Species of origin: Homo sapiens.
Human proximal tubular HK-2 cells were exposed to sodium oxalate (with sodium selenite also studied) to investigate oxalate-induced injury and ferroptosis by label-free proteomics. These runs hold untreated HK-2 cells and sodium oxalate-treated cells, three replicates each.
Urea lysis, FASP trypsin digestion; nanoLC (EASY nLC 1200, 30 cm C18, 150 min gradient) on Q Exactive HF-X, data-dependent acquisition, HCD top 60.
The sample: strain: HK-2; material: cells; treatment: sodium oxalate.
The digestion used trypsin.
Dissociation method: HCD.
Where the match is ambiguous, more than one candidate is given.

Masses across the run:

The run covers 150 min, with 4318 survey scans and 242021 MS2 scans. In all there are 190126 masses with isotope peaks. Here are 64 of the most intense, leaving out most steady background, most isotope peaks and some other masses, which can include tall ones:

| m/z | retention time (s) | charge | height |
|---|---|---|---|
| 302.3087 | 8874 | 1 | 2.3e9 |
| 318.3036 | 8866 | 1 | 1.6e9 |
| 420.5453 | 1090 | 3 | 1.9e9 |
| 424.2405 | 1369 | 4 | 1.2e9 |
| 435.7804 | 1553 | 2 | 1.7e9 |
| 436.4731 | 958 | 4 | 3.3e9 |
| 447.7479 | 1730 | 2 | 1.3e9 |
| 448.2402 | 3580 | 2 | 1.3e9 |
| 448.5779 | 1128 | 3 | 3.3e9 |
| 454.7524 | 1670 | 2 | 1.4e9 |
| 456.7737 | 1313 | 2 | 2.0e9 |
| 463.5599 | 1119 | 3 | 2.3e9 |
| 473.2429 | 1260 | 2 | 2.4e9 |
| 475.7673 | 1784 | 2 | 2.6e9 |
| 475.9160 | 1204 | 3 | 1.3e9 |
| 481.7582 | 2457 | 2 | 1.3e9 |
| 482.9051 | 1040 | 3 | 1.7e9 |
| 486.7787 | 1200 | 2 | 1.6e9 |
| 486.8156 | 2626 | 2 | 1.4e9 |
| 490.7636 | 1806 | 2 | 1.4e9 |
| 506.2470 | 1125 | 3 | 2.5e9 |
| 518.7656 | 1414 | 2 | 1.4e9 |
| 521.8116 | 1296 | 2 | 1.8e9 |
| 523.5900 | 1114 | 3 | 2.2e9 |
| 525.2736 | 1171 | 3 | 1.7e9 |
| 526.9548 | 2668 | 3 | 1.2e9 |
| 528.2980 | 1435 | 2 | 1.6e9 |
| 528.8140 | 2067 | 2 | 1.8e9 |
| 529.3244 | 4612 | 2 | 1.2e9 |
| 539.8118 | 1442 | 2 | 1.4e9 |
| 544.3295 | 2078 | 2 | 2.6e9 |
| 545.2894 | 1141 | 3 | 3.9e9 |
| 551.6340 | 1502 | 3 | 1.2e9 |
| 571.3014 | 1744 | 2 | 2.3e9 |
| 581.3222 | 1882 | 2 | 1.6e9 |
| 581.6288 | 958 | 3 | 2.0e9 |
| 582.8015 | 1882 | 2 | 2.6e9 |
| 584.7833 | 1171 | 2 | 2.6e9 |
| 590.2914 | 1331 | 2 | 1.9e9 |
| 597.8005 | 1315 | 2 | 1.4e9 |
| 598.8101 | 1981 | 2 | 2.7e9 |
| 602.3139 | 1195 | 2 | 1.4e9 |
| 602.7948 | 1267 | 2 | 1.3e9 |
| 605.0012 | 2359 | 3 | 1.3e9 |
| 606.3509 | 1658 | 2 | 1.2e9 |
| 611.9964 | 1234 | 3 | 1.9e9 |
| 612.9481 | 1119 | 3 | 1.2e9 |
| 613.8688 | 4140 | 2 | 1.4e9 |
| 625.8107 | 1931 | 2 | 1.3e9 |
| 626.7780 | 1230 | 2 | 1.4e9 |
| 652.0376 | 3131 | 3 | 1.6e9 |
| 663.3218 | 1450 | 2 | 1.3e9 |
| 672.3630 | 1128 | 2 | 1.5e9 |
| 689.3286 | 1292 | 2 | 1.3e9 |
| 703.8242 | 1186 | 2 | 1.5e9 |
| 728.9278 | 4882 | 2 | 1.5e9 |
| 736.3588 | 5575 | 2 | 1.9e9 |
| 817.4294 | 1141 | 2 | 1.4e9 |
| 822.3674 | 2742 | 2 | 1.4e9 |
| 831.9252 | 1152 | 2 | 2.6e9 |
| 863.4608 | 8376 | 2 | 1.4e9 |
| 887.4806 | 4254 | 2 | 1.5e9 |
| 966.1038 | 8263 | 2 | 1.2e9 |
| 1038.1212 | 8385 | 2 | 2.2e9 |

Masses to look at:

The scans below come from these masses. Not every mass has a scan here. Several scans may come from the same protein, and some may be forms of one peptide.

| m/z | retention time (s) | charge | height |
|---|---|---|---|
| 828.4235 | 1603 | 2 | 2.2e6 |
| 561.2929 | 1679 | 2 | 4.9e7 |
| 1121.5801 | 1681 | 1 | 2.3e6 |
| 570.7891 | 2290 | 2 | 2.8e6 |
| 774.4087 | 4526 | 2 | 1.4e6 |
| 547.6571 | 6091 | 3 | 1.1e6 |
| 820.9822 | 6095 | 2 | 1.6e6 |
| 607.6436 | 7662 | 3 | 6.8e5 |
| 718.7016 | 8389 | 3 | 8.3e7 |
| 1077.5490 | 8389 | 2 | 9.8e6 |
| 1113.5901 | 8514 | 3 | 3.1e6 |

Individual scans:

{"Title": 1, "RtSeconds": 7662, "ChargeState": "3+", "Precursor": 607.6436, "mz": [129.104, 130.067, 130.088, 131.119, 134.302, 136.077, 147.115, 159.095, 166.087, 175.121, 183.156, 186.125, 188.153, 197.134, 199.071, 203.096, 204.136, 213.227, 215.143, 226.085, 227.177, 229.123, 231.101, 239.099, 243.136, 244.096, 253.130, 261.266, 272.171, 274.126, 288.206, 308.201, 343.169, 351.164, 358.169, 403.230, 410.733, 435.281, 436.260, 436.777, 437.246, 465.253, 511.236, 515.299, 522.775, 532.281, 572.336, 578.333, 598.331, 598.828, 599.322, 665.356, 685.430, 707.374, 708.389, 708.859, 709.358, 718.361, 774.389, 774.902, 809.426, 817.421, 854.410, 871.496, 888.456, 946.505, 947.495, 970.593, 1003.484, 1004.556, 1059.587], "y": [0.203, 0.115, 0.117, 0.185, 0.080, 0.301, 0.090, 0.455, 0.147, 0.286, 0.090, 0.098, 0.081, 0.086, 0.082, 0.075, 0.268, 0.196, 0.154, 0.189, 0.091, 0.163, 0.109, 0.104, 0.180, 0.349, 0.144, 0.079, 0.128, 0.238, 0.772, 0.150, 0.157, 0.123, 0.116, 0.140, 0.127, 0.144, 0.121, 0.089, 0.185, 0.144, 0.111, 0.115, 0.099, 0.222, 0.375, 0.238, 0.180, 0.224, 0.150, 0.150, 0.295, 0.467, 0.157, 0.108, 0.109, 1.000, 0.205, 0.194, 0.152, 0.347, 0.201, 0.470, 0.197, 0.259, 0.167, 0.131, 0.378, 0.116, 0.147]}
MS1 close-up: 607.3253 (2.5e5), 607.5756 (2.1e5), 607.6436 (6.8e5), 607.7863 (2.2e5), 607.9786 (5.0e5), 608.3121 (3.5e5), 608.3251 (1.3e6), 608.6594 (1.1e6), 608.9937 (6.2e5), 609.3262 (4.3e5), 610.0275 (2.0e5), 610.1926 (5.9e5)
What each peak is: 147.115 y1 | 204.136 y2 | 809.426 y7 | 946.505 y8 | 1059.587 y9 | 708.859 y12++ | 774.389 y13++ | 854.410 y14++ | 274.126 b2 | 129.104 y1-H2O | 130.088 y1-NH3 | 186.125 y2-H2O | 578.333 y10-NH3++ | 136.077 imm(Y) | 709.358 y12++ 13C
Suggested sequence: IC(cam)MEDLIHEIYTVGK (very strong)

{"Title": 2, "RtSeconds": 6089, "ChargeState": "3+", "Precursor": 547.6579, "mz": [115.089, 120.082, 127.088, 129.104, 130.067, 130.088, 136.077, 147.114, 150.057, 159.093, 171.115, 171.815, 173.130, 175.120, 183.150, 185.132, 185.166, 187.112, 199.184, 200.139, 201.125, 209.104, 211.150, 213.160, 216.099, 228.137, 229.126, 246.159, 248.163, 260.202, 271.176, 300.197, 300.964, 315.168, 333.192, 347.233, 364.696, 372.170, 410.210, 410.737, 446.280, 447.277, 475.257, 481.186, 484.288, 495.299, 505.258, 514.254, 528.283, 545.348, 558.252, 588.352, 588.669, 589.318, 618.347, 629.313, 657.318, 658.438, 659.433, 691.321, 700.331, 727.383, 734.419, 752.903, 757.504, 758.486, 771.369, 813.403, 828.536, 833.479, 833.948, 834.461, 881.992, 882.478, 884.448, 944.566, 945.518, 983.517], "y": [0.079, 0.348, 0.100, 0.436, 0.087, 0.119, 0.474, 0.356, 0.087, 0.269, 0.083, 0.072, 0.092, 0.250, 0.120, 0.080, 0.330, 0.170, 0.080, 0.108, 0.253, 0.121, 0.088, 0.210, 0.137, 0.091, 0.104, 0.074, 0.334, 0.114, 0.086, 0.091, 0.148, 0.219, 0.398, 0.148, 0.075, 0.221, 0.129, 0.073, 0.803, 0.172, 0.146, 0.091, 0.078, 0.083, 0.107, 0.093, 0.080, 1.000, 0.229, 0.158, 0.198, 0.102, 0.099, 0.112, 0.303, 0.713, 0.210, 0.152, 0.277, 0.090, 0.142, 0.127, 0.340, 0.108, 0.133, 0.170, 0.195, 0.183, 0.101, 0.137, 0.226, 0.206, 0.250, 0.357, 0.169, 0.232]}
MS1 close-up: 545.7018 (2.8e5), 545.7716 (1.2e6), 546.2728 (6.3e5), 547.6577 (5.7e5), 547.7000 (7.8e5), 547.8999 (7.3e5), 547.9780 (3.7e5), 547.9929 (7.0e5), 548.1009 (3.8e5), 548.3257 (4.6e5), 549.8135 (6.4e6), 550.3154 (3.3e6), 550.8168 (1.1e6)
What each peak is: 175.120 y1 | 246.159 y2 | 333.192 y3 | 446.280 y4 | 545.348 y5 | 658.438 y6 | 757.504 y7 | 828.536 y8 | 171.115 b2 | 228.137 b3 | 514.254 b6 | 700.331 b8 | 813.403 b9 | 884.448 b10 | 983.517 b11 | 229.126 y2-NH3 | 200.139 a3 | 216.099 internal-GAS | 300.197 internal-VIS
Suggested sequence: IGGASQADLAVLVISAR (very strong)

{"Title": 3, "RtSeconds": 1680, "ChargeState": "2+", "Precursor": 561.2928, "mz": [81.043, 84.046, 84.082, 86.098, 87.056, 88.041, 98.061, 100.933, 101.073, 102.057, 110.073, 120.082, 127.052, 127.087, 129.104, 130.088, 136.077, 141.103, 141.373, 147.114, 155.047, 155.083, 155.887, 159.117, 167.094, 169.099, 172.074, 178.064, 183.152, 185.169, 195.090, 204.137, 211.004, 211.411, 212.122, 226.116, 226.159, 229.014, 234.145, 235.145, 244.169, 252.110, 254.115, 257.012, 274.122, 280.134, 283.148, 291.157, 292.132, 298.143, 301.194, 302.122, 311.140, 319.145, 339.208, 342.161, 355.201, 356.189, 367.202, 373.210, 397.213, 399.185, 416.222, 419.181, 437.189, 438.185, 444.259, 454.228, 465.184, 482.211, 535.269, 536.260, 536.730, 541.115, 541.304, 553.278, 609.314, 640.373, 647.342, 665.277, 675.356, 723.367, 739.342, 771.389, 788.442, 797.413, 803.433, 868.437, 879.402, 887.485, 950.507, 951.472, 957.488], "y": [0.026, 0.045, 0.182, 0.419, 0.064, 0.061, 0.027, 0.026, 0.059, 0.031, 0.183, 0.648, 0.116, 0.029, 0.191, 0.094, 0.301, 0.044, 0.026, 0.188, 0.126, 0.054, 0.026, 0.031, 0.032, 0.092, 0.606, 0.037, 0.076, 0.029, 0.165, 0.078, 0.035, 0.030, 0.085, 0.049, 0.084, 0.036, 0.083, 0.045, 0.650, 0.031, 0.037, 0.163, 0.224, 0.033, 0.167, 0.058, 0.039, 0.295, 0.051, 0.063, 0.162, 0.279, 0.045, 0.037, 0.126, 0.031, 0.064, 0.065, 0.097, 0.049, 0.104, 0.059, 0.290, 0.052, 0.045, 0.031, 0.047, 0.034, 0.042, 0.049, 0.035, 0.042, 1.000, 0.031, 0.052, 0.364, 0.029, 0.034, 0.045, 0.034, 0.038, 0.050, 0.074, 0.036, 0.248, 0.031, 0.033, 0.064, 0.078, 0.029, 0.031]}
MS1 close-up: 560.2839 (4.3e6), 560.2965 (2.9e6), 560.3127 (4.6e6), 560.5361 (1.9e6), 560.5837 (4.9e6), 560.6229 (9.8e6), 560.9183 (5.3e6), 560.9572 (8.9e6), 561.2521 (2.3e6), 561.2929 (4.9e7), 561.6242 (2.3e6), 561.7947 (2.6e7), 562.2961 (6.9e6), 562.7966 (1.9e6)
What each peak is: 147.114 y1 | 244.169 y2 | 373.210 y3 | 541.304 y5 | 640.373 y6 | 803.433 y7 | 950.507 y8 | 172.074 b2 | 319.145 b3 | 482.211 b4 | 129.104 y1-H2O | 130.088 y1-NH3 | 226.159 y2-H2O | 355.201 y3-H2O | 356.189 y3-NH3 | 155.047 b2-NH3 | 302.122 b3-NH3 | 465.184 b4-NH3 | 141.103 internal-PA-CO | 169.099 internal-PA | 280.134 internal-PAE-H2O | 283.148 internal-FY-CO | 298.143 internal-PAE | 311.140 internal-FY | 397.213 internal-VPAE | 84.046 imm(E-H2O) | 84.082 imm(K-NH3) | 87.056 imm(N) | 102.057 imm(E) | 120.082 imm(F) | 136.077 imm(Y)
Suggested sequence: GNFYVPAEPK (very strong)

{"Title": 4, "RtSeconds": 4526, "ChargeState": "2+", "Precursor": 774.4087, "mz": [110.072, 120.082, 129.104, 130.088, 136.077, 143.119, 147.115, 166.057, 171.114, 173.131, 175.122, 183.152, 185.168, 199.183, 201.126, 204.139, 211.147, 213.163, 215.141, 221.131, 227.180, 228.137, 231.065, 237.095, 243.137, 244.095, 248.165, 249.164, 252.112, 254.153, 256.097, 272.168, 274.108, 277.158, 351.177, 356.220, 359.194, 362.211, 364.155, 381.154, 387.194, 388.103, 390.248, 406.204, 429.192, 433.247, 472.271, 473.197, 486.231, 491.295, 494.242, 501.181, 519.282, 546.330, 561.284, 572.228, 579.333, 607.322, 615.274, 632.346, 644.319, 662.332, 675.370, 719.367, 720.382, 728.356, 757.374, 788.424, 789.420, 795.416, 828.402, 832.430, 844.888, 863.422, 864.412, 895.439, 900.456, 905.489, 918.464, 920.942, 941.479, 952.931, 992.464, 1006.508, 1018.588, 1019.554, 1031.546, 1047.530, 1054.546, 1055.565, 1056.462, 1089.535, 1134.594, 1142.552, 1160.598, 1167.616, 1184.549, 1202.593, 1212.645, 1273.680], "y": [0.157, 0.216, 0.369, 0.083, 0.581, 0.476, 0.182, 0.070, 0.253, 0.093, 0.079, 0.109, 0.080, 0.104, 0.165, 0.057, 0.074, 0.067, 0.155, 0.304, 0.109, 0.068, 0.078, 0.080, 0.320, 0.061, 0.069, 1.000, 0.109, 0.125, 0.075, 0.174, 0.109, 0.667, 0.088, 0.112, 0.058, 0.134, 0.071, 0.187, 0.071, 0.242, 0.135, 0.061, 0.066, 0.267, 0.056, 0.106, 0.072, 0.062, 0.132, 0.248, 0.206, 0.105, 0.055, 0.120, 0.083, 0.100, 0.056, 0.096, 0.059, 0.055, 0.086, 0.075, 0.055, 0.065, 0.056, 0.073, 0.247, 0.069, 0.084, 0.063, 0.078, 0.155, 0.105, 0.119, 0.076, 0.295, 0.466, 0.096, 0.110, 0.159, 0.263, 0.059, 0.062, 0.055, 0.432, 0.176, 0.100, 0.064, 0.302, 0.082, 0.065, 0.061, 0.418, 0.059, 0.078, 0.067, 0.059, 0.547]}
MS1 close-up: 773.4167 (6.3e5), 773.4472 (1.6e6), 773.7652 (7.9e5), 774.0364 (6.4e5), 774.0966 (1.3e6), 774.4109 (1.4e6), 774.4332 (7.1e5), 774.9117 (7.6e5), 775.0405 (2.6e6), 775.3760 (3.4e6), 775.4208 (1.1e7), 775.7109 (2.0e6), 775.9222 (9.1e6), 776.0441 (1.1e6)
What each peak is: 147.115 y1 | 828.402 y7 | 941.479 y8 | 1054.546 y9 | 252.112 b3 | 381.154 b4 | 494.242 b5 | 607.322 b6 | 129.104 y1-H2O | 130.088 y1-NH3 | 277.158 y2-NH3 | 519.282 y9-NH3++ | 789.420 b8-H2O | 579.333 a6 | 110.072 imm(H) | 120.082 imm(F)
Suggested sequence: GGHEIILSAFDNFK (strong)

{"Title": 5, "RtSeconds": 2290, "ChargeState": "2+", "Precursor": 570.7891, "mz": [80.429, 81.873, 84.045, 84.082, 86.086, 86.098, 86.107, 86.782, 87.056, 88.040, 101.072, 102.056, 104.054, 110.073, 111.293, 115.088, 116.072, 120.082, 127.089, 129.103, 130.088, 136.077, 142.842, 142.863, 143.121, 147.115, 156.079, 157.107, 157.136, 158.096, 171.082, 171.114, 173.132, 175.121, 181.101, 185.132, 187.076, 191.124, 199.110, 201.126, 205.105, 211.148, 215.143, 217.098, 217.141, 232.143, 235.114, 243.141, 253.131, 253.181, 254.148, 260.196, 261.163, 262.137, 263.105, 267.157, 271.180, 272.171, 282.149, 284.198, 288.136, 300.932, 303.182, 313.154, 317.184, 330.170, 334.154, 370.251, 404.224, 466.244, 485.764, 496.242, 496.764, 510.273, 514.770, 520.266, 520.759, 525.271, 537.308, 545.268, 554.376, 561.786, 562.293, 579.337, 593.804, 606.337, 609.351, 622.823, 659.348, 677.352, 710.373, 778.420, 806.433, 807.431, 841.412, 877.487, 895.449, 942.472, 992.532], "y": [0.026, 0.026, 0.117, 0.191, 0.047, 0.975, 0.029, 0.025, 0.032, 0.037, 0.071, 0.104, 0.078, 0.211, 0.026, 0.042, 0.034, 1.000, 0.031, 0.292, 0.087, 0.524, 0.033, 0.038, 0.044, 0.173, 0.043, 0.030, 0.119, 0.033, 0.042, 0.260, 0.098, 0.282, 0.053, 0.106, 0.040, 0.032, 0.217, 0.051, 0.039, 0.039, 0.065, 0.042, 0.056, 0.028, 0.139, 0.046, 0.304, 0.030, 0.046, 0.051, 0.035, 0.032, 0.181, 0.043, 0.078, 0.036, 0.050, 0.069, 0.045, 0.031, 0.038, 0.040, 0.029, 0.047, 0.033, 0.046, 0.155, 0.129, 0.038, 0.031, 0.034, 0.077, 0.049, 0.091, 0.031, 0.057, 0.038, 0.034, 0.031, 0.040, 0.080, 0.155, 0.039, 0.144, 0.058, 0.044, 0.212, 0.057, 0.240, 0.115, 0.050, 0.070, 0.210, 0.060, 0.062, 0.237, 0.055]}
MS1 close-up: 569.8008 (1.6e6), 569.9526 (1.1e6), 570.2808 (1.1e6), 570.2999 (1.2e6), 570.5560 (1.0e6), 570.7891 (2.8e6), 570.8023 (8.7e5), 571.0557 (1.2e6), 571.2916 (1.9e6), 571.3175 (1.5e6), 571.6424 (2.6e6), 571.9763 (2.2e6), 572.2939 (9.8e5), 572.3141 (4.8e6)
What each peak is: 175.121 y1 | 232.143 y2 | 303.182 y3 | 466.244 y4 | 579.337 y5 | 710.373 y6 | 841.412 y7 | 942.472 y8 | 520.266 y9++ | 199.110 b2 | 158.096 y1-NH3 | 562.293 y5-NH3 | 181.101 b2-H2O | 282.149 b3-H2O | 171.114 a2 | 561.786 precursor-H2O++ | 86.098 imm(L/I) | 104.054 imm(M) | 136.077 imm(Y)
Suggested sequence: TPTMMLYAGR (very strong)

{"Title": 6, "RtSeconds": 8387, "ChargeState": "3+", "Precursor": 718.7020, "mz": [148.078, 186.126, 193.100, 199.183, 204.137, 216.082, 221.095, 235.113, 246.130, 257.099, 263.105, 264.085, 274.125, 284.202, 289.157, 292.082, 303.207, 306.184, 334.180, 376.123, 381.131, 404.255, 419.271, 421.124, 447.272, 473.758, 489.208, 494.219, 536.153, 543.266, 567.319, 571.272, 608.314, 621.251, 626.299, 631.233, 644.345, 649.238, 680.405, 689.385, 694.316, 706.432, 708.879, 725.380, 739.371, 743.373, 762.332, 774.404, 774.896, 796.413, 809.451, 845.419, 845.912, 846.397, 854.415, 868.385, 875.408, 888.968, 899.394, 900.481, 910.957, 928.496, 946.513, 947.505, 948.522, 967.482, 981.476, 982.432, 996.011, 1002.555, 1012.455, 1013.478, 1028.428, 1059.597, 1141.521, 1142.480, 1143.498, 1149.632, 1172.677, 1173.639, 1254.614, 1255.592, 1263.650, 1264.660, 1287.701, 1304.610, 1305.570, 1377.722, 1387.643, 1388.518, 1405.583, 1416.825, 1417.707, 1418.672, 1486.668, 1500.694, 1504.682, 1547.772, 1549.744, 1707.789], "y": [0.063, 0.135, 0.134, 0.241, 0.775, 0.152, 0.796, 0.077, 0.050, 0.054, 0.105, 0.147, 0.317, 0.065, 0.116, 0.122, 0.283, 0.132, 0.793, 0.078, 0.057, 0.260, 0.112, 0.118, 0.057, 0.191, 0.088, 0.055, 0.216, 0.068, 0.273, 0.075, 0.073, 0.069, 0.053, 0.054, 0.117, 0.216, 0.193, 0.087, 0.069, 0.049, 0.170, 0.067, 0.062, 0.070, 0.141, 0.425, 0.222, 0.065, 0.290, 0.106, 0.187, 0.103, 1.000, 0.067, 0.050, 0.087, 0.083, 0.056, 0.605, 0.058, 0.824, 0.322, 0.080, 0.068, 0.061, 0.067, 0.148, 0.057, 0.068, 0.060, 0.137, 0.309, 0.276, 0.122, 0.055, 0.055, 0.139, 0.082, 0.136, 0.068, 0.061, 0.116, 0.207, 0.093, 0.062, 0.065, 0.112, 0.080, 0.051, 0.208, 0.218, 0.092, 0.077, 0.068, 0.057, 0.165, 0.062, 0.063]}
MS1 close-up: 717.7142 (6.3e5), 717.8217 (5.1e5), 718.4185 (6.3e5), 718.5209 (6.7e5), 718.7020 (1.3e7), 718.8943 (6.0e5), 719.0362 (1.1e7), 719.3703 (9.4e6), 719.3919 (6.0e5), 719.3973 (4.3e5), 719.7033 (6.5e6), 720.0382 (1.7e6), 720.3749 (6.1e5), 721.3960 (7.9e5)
Against scan 1, this peptide measures about 333.18 Da heavier. Recurring here: that scan's y2, y8, y9, y13++ and y14++.
What each peak is: 204.137 y2 | 303.207 y3 | 404.255 y4 | 567.319 y5 | 680.405 y6 | 809.451 y7 | 946.513 y8 | 473.758 y8++ | 1059.597 y9 | 1172.677 y10 | 1287.701 y11 | 708.879 y12++ | 1547.772 y13 | 774.404 y13++ | 854.415 y14++ | 910.957 y15++ | 996.011 y17++ | 221.095 b2 | 334.180 b3 | 447.272 b4 | 186.126 y2-H2O | 928.496 y8-H2O | 845.419 y14-H2O++ | 845.912 y14-NH3++ | 193.100 a2 | 306.184 a3 | 419.271 a4 | 246.130 internal-IC(cam)-CO | 264.085 internal-C(cam)M-CO | 274.125 internal-IC(cam) | 284.202 internal-GII | 292.082 internal-C(cam)M | 376.123 internal-MED | 421.124 internal-C(cam)ME | 489.208 internal-MEDL | 536.153 internal-C(cam)MED | 543.266 internal-HEIY
Suggested sequence: YGIIC(cam)MEDLIHEIYTVGK (very strong)

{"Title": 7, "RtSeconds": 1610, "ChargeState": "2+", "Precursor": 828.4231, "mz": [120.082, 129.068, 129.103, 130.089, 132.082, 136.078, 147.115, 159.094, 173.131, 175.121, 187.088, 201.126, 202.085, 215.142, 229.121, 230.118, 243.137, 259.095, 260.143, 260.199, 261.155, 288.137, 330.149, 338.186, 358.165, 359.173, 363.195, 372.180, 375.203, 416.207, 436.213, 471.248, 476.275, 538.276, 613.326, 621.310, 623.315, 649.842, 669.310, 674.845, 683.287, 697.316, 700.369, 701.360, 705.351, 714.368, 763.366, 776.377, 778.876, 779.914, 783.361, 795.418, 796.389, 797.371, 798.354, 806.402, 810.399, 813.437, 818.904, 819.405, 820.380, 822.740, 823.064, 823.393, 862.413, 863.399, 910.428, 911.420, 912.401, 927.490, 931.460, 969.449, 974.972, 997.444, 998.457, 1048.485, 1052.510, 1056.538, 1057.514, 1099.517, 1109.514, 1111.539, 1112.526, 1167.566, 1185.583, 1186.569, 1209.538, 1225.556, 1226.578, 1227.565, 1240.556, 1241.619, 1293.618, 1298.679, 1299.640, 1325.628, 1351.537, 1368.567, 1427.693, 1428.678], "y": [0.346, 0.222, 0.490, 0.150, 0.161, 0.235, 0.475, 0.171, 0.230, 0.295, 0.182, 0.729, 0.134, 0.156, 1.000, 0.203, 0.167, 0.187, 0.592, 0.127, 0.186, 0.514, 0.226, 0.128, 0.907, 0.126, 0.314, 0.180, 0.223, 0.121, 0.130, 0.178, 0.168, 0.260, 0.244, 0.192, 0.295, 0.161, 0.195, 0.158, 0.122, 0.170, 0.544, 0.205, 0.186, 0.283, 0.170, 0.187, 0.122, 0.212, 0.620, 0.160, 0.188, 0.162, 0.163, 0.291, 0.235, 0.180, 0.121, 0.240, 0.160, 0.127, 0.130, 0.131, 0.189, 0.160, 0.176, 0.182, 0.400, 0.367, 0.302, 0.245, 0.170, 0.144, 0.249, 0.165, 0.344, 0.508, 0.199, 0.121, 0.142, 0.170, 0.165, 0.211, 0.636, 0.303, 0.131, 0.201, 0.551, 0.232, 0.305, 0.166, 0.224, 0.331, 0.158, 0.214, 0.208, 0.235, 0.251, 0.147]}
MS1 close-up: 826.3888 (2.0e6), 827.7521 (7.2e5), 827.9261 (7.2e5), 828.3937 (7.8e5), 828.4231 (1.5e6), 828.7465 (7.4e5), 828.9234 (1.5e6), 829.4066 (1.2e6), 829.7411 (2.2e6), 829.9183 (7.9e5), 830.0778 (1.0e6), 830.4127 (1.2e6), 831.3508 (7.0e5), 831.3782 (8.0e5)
What each peak is: 147.115 y1 | 363.195 y3 | 476.275 y4 | 613.326 y5 | 700.369 y6 | 813.437 y7 | 927.490 y8 | 1056.538 y9 | 1185.583 y10 | 1298.679 y11 | 649.842 y11++ | 1427.693 y12 | 714.368 y12++ | 778.876 y13++ | 229.121 b2 | 358.165 b3 | 471.248 b4 | 1293.618 b11 | 129.103 y1-H2O | 130.089 y1-NH3 | 1167.566 y10-H2O | 705.351 y12-H2O++ | 201.126 a2 | 819.405 precursor-H2O++ | 338.186 internal-ISH | 372.180 internal-EEL
Suggested sequence: VEELEENISHLSEK (very strong)

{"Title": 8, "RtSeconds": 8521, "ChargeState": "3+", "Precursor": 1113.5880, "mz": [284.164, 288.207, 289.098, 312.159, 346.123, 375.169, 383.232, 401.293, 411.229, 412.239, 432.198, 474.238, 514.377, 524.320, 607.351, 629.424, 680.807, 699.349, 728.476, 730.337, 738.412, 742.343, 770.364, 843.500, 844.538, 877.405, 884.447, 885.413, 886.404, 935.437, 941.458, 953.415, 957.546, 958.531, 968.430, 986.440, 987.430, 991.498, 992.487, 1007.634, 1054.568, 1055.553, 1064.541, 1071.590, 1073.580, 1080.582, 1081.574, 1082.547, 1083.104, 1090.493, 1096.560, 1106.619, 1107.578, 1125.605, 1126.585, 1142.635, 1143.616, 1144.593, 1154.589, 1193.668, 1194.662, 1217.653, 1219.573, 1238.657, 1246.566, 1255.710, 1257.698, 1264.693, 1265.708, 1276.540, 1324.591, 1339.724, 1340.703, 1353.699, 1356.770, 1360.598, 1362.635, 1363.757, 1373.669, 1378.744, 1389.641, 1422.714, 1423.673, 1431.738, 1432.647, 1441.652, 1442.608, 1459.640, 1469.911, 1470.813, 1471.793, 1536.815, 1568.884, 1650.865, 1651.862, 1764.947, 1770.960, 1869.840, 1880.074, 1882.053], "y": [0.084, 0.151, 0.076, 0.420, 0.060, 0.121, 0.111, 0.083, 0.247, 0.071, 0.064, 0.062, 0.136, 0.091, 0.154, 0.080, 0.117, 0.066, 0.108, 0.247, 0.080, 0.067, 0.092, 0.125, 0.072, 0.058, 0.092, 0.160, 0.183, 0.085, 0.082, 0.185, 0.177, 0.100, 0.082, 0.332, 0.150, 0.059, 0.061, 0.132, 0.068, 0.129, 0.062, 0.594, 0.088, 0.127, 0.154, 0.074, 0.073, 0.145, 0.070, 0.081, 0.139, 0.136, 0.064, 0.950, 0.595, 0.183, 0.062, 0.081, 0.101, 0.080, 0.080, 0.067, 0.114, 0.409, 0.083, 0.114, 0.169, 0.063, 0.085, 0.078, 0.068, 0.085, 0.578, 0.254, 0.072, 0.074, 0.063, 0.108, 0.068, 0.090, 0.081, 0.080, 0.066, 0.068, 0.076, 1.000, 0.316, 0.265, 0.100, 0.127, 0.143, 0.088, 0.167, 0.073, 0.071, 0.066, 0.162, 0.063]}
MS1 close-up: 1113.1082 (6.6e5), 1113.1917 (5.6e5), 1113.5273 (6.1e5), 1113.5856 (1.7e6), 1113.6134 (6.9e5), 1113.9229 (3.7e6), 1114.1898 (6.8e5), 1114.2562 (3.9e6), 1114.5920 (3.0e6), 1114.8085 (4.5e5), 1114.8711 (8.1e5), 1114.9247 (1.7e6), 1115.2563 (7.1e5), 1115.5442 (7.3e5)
What each peak is: 288.207 y2 | 401.293 y3 | 514.377 y4 | 728.476 y6 | 843.500 y7 | 957.546 y8 | 1071.590 y9 | 1142.635 y10 | 1255.710 y11 | 1356.770 y12 | 1568.884 y14 | 1880.074 y17 | 770.364 b7 | 986.440 b9 | 1246.566 b11 | 1360.598 b12 | 680.807 b12++ | 1459.640 b13 | 730.337 b13++ | 935.437 b17++ | 1054.568 y9-NH3 | 1125.605 y10-NH3 | 1339.724 y12-NH3 | 968.430 b9-H2O | 1441.652 b13-H2O | 1442.608 b13-NH3 | 877.405 b16-NH3++ | 1107.578 precursor-H2O+++ | 312.159 internal-VPD | 375.169 internal-PYN | 411.229 internal-VPDV | 474.238 internal-PYNV
Suggested sequence: ATMESHLDTPYNVPDVVITIANNDVDLIIR (very strong)

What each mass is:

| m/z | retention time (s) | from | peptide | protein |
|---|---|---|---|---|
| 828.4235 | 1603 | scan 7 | VEELEENISHLSEK | FMNL2 |
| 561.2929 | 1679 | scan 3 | GNFYVPAEPK | RPL7 |
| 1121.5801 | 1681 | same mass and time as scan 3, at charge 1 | GNFYVPAEPK | RPL7 |
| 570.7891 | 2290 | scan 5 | TPTMMLYAGR | BCKDK |
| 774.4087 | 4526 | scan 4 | GGHEIILSAFDNFK | FMNL2 |
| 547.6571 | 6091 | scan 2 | IGGASQADLAVLVISAR | GSPT1 (or a close relative) |
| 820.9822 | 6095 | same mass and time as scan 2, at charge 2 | IGGASQADLAVLVISAR | GSPT1 (or a close relative) |
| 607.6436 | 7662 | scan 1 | IC(cam)MEDLIHEIYTVGK | RPL7 |
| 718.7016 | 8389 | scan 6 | YGIIC(cam)MEDLIHEIYTVGK | RPL7 |
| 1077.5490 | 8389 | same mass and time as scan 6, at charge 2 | YGIIC(cam)MEDLIHEIYTVGK | RPL7 |
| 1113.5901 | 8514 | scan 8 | ATMESHLDTPYNVPDVVITIANNDVDLIIR | BCKDK |

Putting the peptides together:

- Scans 1, 3 and 6: 3 peptides of Large ribosomal subunit protein uL30 (RPL7, P18124). These scans cover residues 79-88 and 182-199 of its 248 residues.
- Scans 4 and 7: 2 peptides of Formin-like protein 2 (FMNL2, Q96PY5). These scans cover residues 278-291 and 395-408 of its 1086 residues.
- Scans 5 and 8: 2 peptides of Branched-chain alpha-ketoacid dehydrogenase kinase (BCKDK, O14874). These scans cover residues 71-80 and 283-312 of its 412 residues.